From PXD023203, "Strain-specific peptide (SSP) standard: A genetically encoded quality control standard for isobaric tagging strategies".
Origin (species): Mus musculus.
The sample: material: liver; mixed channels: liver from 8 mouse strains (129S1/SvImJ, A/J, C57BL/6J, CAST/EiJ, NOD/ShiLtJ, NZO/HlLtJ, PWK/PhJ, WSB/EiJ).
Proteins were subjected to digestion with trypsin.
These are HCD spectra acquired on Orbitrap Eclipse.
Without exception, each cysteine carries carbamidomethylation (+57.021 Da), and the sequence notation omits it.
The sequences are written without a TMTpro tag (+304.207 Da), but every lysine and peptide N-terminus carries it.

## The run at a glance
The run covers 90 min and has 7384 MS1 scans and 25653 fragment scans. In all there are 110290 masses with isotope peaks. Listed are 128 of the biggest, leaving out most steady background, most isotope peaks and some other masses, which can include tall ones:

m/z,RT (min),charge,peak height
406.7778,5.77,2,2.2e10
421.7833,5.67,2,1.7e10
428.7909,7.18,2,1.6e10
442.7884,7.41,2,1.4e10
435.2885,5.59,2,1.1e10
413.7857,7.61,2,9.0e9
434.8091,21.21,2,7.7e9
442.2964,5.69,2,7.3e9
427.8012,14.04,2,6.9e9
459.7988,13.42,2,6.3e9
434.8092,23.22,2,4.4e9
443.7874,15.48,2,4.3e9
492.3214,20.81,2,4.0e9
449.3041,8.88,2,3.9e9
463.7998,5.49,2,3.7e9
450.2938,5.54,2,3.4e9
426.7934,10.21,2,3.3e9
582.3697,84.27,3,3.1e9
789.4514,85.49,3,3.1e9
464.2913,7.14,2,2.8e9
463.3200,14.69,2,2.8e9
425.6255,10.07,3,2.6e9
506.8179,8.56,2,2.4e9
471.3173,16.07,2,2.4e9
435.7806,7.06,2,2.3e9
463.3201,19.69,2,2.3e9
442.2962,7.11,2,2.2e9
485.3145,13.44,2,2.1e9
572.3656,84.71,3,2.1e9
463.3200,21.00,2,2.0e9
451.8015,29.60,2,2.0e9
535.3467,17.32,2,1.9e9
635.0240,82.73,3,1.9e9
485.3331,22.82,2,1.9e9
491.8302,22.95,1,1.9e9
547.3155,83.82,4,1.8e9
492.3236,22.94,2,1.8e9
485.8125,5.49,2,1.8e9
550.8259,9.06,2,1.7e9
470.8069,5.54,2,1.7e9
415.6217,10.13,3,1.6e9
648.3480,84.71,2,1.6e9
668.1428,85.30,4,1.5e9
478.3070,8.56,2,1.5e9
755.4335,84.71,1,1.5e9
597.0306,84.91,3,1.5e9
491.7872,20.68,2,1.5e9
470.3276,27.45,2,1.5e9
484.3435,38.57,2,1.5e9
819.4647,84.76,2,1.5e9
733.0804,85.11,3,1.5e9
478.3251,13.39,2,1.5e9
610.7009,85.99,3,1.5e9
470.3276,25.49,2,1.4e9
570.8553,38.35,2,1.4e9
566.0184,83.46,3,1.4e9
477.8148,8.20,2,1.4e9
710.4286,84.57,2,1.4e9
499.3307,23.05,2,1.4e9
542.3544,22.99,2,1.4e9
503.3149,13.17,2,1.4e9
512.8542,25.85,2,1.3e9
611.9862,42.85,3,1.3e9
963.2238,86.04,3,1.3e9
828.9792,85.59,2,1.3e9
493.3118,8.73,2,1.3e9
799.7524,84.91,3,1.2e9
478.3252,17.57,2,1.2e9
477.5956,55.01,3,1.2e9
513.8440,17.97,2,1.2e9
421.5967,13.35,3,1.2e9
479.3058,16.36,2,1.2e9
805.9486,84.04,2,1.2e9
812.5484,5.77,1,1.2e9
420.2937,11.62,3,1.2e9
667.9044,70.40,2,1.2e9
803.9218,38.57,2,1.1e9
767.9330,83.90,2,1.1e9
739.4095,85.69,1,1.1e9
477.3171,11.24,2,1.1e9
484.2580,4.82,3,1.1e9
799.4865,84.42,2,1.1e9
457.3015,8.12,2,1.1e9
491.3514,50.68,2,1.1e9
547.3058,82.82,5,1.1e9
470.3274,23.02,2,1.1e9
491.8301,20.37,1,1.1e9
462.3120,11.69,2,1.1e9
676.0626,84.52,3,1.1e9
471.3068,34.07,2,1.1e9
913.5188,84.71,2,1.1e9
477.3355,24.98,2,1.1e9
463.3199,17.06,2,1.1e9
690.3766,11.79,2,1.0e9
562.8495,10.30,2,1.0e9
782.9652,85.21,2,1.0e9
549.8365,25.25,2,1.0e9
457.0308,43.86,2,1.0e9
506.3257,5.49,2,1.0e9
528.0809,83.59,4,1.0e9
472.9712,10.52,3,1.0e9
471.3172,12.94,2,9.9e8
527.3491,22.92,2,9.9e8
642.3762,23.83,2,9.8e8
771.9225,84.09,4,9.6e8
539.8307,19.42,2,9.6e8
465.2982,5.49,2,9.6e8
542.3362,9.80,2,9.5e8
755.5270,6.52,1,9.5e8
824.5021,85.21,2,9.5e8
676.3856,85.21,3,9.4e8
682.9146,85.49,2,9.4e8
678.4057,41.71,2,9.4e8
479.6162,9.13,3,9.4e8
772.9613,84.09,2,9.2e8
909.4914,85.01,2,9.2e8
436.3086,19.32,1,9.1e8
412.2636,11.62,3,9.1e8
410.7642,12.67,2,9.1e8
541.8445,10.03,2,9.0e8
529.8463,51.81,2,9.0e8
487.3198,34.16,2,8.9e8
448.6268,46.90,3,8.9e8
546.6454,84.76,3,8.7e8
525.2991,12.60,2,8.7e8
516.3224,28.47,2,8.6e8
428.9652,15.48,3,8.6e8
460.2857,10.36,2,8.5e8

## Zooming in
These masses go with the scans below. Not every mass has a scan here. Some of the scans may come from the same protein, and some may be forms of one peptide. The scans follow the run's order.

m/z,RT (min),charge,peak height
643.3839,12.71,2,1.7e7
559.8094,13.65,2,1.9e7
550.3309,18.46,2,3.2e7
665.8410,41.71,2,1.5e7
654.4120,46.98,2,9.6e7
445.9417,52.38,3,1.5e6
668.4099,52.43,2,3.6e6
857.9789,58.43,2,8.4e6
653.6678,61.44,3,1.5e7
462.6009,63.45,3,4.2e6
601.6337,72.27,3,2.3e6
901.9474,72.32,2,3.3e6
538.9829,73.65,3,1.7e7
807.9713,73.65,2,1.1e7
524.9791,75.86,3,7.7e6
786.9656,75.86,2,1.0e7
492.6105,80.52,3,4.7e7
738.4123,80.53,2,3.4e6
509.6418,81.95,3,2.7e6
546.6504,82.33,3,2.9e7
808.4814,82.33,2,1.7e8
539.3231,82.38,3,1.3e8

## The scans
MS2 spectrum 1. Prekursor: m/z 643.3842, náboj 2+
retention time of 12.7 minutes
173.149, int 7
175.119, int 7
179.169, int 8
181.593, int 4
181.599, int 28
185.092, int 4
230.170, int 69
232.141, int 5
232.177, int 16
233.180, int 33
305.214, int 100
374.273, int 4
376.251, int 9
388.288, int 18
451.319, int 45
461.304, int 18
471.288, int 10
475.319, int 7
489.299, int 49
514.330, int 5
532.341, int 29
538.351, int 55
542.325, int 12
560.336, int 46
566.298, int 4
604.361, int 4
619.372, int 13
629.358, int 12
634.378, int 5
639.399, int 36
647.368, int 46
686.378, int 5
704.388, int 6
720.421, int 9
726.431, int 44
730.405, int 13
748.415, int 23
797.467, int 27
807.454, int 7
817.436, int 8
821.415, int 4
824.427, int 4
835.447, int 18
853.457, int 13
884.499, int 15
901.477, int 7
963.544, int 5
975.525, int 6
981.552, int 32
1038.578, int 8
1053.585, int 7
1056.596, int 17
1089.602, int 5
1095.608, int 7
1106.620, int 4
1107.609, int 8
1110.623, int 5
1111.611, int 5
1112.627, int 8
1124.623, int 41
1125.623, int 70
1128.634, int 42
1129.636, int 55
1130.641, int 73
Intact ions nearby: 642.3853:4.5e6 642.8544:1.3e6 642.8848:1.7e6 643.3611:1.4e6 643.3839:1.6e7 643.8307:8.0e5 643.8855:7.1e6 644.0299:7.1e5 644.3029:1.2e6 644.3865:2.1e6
Leading candidate: PSASTSK
Confidence: 0.99
Alternative assignments: -
Annotation:
305.214  intact tag
538.351  y2
489.299  b2
560.336  b3
647.368  b4
451.319  y1
726.431  y4
639.399  y3
532.341  a3
797.467  y5
748.415  b5
835.447  b6
461.304  a2
884.499  y6
619.372  a4
730.405  b5-H2O
542.325  b3-H2O
629.358  b4-H2O
471.288  b2-H2O
720.421  a5
817.436  b6-H2O
807.454  a6
634.378  precursor-H2O++
374.273  a1

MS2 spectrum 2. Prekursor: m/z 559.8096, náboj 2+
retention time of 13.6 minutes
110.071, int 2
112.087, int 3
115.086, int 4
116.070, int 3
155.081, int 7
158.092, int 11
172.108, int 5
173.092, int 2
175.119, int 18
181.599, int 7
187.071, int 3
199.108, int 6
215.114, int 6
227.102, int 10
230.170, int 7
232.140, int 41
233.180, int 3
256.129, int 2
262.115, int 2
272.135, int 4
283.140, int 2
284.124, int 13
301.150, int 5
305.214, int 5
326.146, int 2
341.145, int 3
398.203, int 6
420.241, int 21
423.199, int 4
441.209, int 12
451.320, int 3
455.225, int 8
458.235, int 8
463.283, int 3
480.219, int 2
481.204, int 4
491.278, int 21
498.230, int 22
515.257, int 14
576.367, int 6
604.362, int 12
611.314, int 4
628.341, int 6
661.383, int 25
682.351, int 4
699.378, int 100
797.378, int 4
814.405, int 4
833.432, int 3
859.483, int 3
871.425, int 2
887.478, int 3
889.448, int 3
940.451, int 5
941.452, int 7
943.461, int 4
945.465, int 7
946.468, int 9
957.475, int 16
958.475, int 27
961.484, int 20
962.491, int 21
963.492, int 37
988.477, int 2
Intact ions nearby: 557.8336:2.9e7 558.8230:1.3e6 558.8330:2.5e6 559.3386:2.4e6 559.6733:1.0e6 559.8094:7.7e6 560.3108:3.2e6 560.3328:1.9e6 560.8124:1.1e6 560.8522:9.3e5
Leading candidate: DALGPEGR
Confidence: 0.99
Alternative assignments: -
Annotation:
699.378  y7
232.140  y2
661.383  b4
498.230  y5-NH3
420.241  b1
491.278  b2
175.119  y1
515.257  y5
284.124  int GPE
441.209  y4-NH3
604.362  b3
158.092  y1-NH3
227.102  int PE
458.235  y4
155.081  int GP
628.341  y6
576.367  a3
215.114  y2-NH3
199.108  int PE-CO
305.214  intact tag
682.351  y7-NH3
611.314  y6-NH3
112.087  R-NH3 immonium
463.283  a2
341.145  int GPEG
859.483  a6
187.071  int EG
887.478  b6

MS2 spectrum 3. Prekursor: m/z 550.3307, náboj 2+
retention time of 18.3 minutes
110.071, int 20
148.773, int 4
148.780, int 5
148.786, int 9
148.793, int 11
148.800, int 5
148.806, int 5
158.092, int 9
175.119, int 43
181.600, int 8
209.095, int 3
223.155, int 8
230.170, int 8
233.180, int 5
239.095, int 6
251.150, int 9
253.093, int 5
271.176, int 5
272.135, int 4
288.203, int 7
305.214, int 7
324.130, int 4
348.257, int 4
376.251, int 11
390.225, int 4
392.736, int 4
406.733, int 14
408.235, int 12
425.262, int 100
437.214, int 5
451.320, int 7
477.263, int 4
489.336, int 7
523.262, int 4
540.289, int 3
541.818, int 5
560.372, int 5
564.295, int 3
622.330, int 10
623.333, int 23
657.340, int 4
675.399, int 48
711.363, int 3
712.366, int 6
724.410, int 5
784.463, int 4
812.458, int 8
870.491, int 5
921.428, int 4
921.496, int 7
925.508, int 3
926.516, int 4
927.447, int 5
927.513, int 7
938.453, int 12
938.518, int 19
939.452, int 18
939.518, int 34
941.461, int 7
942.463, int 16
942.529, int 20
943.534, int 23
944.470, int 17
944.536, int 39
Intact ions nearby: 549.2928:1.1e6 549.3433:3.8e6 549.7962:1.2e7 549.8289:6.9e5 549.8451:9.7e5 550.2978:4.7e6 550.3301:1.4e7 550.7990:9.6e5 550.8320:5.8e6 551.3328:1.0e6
Leading candidate: AIADHIR
Confidence: 0.99
Alternative assignments: -
Annotation:
425.262  y3
675.399  b4
175.119  y1
110.071  H immonium
406.733  b5++
408.235  y3-NH3
376.251  b1
158.092  y1-NH3
251.150  int HI
223.155  int HI-CO
812.458  b5
305.214  intact tag
489.336  b2
288.203  y2
541.818  precursor-NH3++
560.372  b3
724.410  y6
271.176  y2-NH3
253.093  int DH
437.214  int IADH
523.262  y4-NH3
324.130  int ADH
348.257  a1
784.463  a5
540.289  y4

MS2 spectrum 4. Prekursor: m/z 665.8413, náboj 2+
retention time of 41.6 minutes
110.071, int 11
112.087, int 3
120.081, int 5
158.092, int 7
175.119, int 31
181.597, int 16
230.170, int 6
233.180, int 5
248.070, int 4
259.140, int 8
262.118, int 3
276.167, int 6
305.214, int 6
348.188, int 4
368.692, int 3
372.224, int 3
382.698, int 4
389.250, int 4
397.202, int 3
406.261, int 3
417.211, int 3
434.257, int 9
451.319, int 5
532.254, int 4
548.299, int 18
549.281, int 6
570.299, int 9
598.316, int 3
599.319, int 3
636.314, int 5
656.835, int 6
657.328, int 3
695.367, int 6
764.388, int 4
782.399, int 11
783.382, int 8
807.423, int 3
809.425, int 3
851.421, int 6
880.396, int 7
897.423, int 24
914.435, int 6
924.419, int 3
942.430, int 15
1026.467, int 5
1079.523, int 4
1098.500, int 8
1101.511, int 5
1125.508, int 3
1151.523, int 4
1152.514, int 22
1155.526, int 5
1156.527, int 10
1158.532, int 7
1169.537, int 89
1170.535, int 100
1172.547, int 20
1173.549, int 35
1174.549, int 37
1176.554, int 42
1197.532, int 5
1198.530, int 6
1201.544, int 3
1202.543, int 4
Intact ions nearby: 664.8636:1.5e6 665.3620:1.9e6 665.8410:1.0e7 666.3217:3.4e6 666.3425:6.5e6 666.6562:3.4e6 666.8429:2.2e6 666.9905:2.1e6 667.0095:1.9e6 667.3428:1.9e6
Leading candidate: ENFSCLTR
Confidence: 0.99
Alternative assignments: -
Annotation:
175.119  y1
897.423  y7
548.299  b2
942.430  b5
782.399  b4
434.257  b1
783.382  y6
259.140  y2-NH3
880.396  y7-NH3
158.092  y1-NH3
695.367  b3
656.835  precursor-H2O++
276.167  y2
549.281  y4
914.435  a5
305.214  intact tag
120.081  F immonium
636.314  y5
764.388  b4-H2O
532.254  y4-NH3
389.250  y3
112.087  R-NH3 immonium
657.328  precursor-NH3++
406.261  a1
372.224  y3-NH3
924.419  b5-H2O

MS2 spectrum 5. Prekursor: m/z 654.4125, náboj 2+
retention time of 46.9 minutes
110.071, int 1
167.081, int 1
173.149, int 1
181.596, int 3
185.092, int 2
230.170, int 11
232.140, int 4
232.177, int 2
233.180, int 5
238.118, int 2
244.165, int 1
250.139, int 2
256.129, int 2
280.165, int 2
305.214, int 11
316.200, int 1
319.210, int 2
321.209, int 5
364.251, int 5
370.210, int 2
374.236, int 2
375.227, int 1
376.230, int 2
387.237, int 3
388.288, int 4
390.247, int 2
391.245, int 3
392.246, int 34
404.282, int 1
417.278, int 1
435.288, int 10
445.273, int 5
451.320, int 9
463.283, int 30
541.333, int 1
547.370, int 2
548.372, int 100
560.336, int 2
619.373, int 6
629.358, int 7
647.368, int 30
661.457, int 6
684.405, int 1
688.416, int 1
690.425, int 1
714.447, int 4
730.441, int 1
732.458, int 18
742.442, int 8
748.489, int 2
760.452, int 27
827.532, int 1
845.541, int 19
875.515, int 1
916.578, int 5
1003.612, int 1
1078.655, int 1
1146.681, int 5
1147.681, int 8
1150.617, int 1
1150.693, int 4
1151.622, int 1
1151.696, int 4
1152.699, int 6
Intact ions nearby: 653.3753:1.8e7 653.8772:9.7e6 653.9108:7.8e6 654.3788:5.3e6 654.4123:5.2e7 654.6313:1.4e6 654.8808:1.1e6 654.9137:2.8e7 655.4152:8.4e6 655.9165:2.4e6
Leading candidate: SAPSIPK
Confidence: 0.99
Alternative assignments: -
Annotation:
548.372  y2
392.246  b1
463.283  b2
647.368  b4
760.452  b5
845.541  y5
732.458  a5
305.214  intact tag
435.288  a2
451.320  y1
742.442  b5-H2O
629.358  b4-H2O
661.457  y3
619.373  a4
445.273  b2-H2O
364.251  a1
916.578  y6
560.336  b3
185.092  int PS
238.118  int APS-H2O
256.129  int APS
748.489  y4
827.532  y5-H2O
167.081  int PS-H2O

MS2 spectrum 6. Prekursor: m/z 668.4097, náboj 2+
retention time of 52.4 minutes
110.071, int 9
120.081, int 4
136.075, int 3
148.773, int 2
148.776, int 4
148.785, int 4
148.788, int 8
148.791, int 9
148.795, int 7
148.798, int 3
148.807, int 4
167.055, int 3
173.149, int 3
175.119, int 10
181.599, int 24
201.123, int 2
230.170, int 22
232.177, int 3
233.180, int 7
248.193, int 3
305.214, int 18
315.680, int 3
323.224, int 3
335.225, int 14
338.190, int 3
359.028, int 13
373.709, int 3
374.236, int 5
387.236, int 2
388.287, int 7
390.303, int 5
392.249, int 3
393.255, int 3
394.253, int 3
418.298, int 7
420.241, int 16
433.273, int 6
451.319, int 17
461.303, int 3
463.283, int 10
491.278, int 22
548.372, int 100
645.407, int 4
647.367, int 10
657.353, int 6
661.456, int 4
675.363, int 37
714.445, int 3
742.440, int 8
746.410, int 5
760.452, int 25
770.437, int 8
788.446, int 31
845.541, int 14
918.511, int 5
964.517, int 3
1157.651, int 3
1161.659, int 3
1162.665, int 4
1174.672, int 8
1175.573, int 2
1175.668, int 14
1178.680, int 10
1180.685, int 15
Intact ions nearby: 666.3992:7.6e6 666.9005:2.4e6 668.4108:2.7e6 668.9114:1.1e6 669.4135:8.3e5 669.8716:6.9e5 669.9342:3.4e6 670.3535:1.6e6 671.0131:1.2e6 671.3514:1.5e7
Relative to scan 5, the neutral mass is about 27.99 Da heavier. Recurring here: that scan's y1, y2, y3 and y5. Moved by the same mass: that scan's b1 to 420.241, b2 to 491.278, b4 to 675.363, b5 to 788.446.
Leading candidate: S[Formyl]APSIPK
Confidence: 0.85
Alternative assignments: none of these (0.15)
Annotation:
548.372  y2
675.363  b4
788.446  b5
760.452  a5
491.278  b2
305.214  intact tag
451.319  y1
420.241  b1
845.541  y5
647.367  a4
463.283  a2
770.437  b5-H2O
657.353  b4-H2O
661.456  y3
392.249  a1
201.123  int SI

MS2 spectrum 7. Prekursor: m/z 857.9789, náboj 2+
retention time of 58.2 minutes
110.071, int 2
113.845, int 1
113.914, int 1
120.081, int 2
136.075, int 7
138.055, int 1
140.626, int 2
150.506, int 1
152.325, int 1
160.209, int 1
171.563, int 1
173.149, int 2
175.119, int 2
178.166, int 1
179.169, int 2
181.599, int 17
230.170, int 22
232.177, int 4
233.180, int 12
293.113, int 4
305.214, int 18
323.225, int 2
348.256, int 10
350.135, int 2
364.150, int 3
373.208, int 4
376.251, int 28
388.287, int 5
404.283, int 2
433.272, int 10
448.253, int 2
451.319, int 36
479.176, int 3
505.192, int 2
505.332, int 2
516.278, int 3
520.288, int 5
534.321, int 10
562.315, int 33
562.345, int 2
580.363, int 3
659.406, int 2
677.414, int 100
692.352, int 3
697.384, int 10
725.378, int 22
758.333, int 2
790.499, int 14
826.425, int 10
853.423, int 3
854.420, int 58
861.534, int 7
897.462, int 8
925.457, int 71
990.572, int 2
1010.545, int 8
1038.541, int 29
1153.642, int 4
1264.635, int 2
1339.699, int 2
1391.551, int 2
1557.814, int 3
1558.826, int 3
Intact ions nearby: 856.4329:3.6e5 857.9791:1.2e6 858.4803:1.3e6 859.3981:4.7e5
Leading candidate: AGEYEALPEK
Confidence: 0.99
Alternative assignments: -
Annotation:
677.414  y3
925.457  b6
854.420  b5
451.319  y1
562.315  b3
1038.541  b7
376.251  b1
725.378  b4
305.214  intact tag
790.499  y4
433.272  b2
534.321  a3
697.384  a4
348.256  a1
826.425  a5
897.462  a6
1010.545  a7
861.534  y5
136.075  Y immonium
1153.642  y7
293.113  int EY
364.150  int YEA
580.363  y2
479.176  int GEYE
659.406  y3-H2O
990.572  y6
350.135  int GEY
1339.699  y9
1264.635  b9

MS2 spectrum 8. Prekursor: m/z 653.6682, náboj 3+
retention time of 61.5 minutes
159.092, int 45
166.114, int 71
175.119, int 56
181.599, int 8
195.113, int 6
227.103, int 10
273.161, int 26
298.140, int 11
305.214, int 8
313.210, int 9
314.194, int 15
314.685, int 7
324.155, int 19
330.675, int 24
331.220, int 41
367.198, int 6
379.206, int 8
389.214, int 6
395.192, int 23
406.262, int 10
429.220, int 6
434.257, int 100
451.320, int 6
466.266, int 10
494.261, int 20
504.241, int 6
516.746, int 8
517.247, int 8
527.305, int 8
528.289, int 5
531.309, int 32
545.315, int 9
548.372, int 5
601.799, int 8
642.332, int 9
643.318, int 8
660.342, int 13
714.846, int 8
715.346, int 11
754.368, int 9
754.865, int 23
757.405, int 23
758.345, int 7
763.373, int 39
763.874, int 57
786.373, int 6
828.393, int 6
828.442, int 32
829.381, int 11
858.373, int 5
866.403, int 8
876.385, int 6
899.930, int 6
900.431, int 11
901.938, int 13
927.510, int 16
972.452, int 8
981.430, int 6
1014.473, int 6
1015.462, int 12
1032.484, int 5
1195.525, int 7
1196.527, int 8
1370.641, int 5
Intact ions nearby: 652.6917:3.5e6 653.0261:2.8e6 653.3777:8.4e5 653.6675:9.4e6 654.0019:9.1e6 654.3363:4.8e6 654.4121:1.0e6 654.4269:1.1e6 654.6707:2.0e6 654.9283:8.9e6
Leading candidate: EPPEAVWADDVDRR
Confidence: 0.99
Alternative assignments: -
Annotation:
434.257  b1
166.114  y2++
763.874  y13++ M+1
175.119  y1
159.092  W immonium
331.220  y2
763.373  y13++
828.442  b5
531.309  b2
273.161  y4++
330.675  y5++
395.192  int PPEA
757.405  b4
754.865  y13-NH3++
494.261  int PPEAV
324.155  int PPE
927.510  b6
314.194  y2-NH3
660.342  y5
1015.462  y8-NH3
715.346  y12++ M+1
829.381  y7-NH3
298.140  int PEA
227.103  int PE
406.262  a1
754.368  y13-H2O++
313.210  y2-H2O
545.315  y4
642.332  y5-H2O
517.247  y8++ M+1
714.846  y12++
305.214  intact tag
516.746  y8++
643.318  y5-NH3
527.305  y4-H2O
601.799  y10++
758.345  y6-NH3
1014.473  y8-H2O
195.113  int PP
828.393  y7-H2O
429.220  y3-NH3
1032.484  y8
528.289  y4-NH3

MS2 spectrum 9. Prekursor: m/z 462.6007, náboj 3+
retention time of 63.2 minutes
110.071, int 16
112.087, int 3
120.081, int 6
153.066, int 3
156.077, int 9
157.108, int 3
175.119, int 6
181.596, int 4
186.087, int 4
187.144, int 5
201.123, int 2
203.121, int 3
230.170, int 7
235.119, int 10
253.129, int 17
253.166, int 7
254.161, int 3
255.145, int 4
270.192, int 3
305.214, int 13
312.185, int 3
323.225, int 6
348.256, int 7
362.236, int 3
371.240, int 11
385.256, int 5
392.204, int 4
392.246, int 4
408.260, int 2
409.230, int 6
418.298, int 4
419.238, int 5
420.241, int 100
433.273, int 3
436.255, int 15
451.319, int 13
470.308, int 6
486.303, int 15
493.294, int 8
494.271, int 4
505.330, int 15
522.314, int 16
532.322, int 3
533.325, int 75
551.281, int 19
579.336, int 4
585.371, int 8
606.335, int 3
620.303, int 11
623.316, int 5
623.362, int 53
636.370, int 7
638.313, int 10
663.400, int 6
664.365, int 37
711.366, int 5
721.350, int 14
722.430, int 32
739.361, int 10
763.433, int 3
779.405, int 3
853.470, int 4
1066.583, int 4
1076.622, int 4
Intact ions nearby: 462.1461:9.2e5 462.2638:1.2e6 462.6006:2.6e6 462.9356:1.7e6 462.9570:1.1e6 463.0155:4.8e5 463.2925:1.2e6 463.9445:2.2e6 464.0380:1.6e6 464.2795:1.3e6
Leading candidate: DIMVTIRPH
Confidence: 0.99
Alternative assignments: -
Annotation:
420.241  b1
533.325  b2
623.362  y5
664.365  b3
722.430  y6
253.129  y2
522.314  y4
110.071  H immonium
505.330  a2
305.214  intact tag
371.240  int TIR
235.119  y2-H2O
156.077  y1
636.370  a3
409.230  y3
470.308  int VTIR
392.204  y3-NH3
392.246  a1
853.470  y7
312.185  y5++
254.161  int RP
763.433  b4
112.087  R-NH3 immonium
606.335  y5-NH3
270.192  int IR
201.123  int VT

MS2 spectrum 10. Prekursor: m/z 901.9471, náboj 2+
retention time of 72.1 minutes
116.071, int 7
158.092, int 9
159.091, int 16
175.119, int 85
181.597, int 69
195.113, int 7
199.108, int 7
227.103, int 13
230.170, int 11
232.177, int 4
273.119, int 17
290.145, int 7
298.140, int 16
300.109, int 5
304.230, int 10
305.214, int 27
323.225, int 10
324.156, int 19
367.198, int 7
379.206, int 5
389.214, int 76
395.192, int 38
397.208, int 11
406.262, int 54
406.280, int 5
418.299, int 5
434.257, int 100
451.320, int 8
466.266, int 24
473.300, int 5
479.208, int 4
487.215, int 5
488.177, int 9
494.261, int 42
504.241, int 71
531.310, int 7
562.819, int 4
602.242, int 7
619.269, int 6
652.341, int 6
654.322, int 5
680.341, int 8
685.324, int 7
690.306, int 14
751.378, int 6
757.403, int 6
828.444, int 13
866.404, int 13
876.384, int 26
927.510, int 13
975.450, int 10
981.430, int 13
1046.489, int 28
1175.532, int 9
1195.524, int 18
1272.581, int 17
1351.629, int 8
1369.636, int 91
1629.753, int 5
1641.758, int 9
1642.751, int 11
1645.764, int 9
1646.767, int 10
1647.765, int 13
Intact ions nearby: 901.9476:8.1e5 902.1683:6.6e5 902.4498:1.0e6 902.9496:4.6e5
Compared with scan 8, this peptide measures about 156.10 Da lighter. The peaks in common include scan 8's b1, b2, b4, b5, b6 and y1. Shifted by that mass, divided by the ion's charge: that scan's y4 to 389.214 (y3 here), y5 to 504.241 (y4 here), y8 to 876.384 (y7 here), y13++ to 685.324 (y12++ here).
Leading candidate: EPPEAVWADDVDR
Confidence: 0.99
Alternative assignments: -
Annotation:
434.257  b1
1369.636  y12
175.119  y1
389.214  y3
504.241  y4
406.262  a1
494.261  int PPEAV
395.192  int PPEA
1046.489  y9
305.214  intact tag
876.384  y7
324.156  int PPE
1272.581  y11
273.119  y2-NH3
159.091  W immonium
298.140  int PEA
690.306  y6
927.510  b6
828.444  b5
227.103  int PE
397.208  int PEAV
975.450  y8
158.092  y1-NH3
1175.532  y10
488.177  int WADD
1351.629  y12-H2O
680.341  int PPEAVW
685.324  y12++
195.113  int PP
290.145  y2
602.242  y5-NH3
531.310  b2
199.108  int PE-CO
619.269  y5
757.403  b4
654.322  int PEAVWA
487.215  y4-NH3

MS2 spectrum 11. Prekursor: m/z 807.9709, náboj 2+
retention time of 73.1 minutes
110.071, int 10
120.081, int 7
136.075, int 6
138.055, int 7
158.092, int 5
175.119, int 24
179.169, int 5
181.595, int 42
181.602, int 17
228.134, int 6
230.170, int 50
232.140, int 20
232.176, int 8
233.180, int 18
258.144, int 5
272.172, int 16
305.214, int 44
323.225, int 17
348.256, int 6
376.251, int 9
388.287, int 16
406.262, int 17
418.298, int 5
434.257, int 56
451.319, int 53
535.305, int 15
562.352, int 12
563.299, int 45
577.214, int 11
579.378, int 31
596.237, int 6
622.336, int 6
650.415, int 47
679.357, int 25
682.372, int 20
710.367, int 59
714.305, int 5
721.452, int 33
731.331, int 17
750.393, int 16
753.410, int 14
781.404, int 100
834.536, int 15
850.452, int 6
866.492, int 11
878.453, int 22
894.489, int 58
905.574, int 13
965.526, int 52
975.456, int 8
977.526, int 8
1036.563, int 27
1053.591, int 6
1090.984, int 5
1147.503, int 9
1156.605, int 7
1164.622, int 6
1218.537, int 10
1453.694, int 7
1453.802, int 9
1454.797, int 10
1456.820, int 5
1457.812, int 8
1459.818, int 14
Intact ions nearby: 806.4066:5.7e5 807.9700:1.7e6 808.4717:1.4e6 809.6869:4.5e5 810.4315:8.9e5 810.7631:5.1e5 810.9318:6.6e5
Leading candidate: EEFALAAQK
Confidence: 0.99
Alternative assignments: -
Annotation:
781.404  b4
710.367  b3
894.489  b5
434.257  b1
451.319  y1
965.526  b6
650.415  y3
563.299  b2
305.214  intact tag
721.452  y4
579.378  y2
1036.563  b7
682.372  a3
406.262  a1
834.536  y5
535.305  a2
753.410  a4
905.574  y6
562.352  y2-NH3
866.492  a5
120.081  F immonium
1164.622  b8

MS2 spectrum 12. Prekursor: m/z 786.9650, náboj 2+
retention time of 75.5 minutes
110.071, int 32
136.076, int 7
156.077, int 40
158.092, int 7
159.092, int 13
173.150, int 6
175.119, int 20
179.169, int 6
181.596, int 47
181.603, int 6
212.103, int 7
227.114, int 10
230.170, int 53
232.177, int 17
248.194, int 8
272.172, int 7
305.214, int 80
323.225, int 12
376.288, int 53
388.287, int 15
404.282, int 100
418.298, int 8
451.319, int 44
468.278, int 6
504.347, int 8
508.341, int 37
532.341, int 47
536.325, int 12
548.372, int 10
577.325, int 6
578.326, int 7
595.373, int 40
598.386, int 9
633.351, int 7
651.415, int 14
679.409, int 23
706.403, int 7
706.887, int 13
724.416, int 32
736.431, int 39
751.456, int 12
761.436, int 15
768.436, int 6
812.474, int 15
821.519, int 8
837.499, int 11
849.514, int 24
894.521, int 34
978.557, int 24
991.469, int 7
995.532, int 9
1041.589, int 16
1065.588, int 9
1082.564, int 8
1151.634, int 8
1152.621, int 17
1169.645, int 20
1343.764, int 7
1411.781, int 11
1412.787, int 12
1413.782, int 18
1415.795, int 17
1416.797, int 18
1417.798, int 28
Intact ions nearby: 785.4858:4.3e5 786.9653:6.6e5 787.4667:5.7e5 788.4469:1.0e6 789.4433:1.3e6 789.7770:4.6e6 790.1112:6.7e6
Leading candidate: VQFGIESGK
Confidence: 0.99
Alternative assignments: -
Annotation:
404.282  b1
305.214  intact tag
376.288  a1
532.341  b2
451.319  y1
595.373  y3
736.431  b4
508.341  y2
894.521  y6
724.416  y4
978.557  b6
849.514  b5
679.409  b3
1169.645  y8
1152.621  y8-NH3
1041.589  y7
651.415  a3
837.499  y5
1065.588  b7
821.519  a5
504.347  a2
1151.634  y8-H2O
706.403  y4-H2O

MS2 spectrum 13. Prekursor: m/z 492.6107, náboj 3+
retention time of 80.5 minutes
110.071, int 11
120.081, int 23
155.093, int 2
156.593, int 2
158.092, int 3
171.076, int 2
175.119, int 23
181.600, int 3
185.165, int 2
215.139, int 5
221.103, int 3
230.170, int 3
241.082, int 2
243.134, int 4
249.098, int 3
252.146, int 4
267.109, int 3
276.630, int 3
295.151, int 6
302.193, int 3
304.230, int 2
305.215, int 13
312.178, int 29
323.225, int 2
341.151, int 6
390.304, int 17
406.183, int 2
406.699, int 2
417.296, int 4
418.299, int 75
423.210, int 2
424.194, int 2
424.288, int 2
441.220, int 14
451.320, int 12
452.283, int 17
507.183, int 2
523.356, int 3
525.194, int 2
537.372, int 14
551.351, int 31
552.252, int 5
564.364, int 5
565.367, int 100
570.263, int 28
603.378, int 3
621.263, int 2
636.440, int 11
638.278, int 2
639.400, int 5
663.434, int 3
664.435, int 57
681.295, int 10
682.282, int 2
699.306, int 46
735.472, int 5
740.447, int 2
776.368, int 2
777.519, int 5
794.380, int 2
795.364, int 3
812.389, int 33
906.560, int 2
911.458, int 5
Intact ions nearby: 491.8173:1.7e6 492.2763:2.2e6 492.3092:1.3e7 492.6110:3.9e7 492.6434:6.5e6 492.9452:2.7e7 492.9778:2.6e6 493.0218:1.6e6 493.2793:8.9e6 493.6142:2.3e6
Leading candidate: LFVLEEEHR
Confidence: 0.99
Alternative assignments: -
Annotation:
565.367  b2
418.299  b1
664.435  b3
699.306  y5
812.389  y6
312.178  y2
570.263  y4
175.119  y1
120.081  F immonium
390.304  a1
537.372  a2
441.220  y3
305.215  intact tag
110.071  H immonium
636.440  a3
681.295  y5-H2O
295.151  y2-NH3
341.151  y5-H2O++
777.519  b4
911.458  y7
552.252  y4-H2O
215.139  int LE-CO
243.134  int LE
276.630  y4-H2O++
267.109  int EH
158.092  y1-NH3
249.098  int EH-H2O
795.364  y6-NH3
682.282  y5-NH3
406.699  y6++
423.210  y3-H2O
525.194  int EEEH
906.560  b5
794.380  y6-H2O
424.194  y3-NH3
156.593  y2++

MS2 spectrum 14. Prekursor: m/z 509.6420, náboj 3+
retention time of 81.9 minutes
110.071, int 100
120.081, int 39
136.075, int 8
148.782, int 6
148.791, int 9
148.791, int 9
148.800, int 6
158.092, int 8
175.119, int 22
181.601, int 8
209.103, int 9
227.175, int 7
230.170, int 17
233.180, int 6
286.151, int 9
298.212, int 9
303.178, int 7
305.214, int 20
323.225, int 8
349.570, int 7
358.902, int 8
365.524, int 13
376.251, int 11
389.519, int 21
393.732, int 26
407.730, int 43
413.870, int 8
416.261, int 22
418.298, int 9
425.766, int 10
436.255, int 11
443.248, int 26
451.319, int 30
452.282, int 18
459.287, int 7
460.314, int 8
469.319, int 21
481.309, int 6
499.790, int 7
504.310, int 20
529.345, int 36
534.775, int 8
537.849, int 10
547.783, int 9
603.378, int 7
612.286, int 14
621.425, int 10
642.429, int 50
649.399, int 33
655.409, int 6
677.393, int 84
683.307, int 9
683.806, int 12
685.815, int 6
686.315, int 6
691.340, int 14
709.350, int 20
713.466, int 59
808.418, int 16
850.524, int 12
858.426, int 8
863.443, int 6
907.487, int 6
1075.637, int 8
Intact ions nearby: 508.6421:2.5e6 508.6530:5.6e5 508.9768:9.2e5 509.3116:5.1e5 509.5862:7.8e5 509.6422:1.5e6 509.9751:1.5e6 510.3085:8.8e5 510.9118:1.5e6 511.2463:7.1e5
Leading candidate: FGPAHALIIAGR
Confidence: 0.99
Alternative assignments: -
Annotation:
110.071  H immonium
677.393  b4
713.466  y7
642.429  y6
407.730  b5++
120.081  F immonium
529.345  y5
649.399  a4
443.248  b6++
416.261  y4
175.119  y1
305.214  intact tag
452.282  b1
850.524  y8
425.766  y8++
298.212  int ALI
209.103  int AH
286.151  y3-NH3
158.092  y1-NH3
1075.637  y11
227.175  int LI
499.790  b7++
303.178  y3
481.309  a2

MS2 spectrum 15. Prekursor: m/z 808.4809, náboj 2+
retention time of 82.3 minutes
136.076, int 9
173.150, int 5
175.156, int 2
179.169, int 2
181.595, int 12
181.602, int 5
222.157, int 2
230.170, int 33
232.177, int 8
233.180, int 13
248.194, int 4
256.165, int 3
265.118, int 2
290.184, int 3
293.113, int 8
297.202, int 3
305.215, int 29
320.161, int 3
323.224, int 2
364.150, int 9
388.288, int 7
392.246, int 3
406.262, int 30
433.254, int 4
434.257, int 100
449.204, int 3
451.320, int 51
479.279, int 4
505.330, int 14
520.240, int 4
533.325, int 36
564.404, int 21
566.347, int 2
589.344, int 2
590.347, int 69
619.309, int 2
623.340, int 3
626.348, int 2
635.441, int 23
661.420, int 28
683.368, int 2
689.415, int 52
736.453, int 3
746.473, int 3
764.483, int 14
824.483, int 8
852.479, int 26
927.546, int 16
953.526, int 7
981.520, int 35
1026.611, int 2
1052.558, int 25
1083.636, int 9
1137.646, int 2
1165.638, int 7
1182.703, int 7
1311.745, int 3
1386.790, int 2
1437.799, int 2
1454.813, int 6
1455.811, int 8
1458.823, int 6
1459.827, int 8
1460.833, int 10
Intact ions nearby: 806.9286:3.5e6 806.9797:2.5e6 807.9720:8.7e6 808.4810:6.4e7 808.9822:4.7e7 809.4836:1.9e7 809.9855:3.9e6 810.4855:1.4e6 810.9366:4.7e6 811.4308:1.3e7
Leading candidate: EVGVYEALK
Confidence: 0.99
Alternative assignments: -
Annotation:
434.257  b1
590.347  b3
689.415  b4
451.320  y1
533.325  b2
981.520  b6
406.262  a1
305.215  intact tag
661.420  a4
852.479  b5
1052.558  b7
635.441  y3
564.404  y2
927.546  y5
505.330  a2
764.483  y4
1083.636  y7
136.076  Y immonium
364.150  int YEA
824.483  a5
293.113  int YE
1165.638  b8
953.526  a6
1182.703  y8
256.165  int VGV
746.473  y4-H2O
320.161  int GVY
449.204  int GVYE
1137.646  a8
1026.611  y6
265.118  int YE-CO

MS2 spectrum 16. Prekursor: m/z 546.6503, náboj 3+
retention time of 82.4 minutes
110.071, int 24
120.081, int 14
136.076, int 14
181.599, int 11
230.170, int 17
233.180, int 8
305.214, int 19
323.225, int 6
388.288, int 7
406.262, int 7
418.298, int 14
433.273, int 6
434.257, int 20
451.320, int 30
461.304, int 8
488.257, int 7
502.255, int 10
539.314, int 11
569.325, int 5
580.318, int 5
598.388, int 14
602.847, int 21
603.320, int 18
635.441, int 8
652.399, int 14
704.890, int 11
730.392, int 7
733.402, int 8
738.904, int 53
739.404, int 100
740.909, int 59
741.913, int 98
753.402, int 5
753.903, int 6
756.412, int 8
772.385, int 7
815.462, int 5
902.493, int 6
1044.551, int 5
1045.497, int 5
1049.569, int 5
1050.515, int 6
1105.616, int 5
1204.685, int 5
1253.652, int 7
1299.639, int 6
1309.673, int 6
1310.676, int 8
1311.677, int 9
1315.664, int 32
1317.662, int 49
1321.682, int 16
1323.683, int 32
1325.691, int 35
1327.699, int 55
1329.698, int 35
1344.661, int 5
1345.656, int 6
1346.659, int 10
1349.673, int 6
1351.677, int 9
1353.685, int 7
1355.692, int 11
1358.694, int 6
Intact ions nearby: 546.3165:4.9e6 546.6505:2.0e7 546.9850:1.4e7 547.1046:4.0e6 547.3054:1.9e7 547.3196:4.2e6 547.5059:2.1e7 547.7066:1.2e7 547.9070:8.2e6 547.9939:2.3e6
Leading candidate: SFLYSHFK picked at isotope +1
Confidence: 0.85
Alternative assignments: none of these (0.15)
Annotation:
451.320  y1
110.071  H immonium
305.214  intact tag
120.081  F immonium
136.076  Y immonium
598.388  y2
652.399  b3
539.314  b2
902.493  b5
815.462  b4

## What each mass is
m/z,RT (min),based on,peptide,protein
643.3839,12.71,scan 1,PSASTSK,Slc25a13 (or a close relative)
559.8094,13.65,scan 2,DALGPEGR,Pklr
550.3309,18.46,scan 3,AIADHIR,Mdh1
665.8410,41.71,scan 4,ENFSCLTR,Mdh1
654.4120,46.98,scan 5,SAPSIPK,Mdh1
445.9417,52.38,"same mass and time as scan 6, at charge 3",S[Formyl]APSIPK,Mdh1
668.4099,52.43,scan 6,S[Formyl]APSIPK,Mdh1
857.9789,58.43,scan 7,AGEYEALPEK,Ftcd
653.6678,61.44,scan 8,EPPEAVWADDVDRR,Pklr
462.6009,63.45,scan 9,DIMVTIRPH,Slc25a13
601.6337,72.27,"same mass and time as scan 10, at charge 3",EPPEAVWADDVDR,Pklr
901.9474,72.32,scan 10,EPPEAVWADDVDR,Pklr
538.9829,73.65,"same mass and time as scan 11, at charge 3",EEFALAAQK,Slc25a13
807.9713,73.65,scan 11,EEFALAAQK,Slc25a13
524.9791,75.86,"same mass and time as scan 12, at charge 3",VQFGIESGK,Pklr
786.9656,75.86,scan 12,VQFGIESGK,Pklr
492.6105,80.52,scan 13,LFVLEEEHR,Ftcd
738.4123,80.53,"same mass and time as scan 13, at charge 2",LFVLEEEHR,Ftcd
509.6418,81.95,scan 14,FGPAHALIIAGR,Slc2a2
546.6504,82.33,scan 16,SFLYSHFK picked at isotope +1,-
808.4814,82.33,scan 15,EVGVYEALK,Mdh1
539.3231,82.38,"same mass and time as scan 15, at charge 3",EVGVYEALK,Mdh1

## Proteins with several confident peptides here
- Scans 1, 9 and 11: 3 peptides of Electrogenic aspartate/glutamate antiporter SLC25A13, mitochondrial (Slc25a13, Q9QXX4). These scans cover residues 185-193, 252-260 and 664-670 of its 676 residues. 1 of the peptides could also come from a close relative.
- Scans 2, 8, 10 and 12: 4 peptides of Pyruvate kinase PKLR (Pklr, P53657). These scans cover residues 299-306 and 519-541 of its 574 residues.
- Scans 3, 4, 5, 6 and 15: 4 peptides of Malate dehydrogenase, cytoplasmic (Mdh1, P14152). These scans cover residues 143-157, 206-214 and 249-255 of its 334 residues.
- Scans 7 and 13: 2 peptides of Formimidoyltransferase-cyclodeaminase (Ftcd, Q91XD4). These scans cover residues 143-152 and 291-299 of its 541 residues.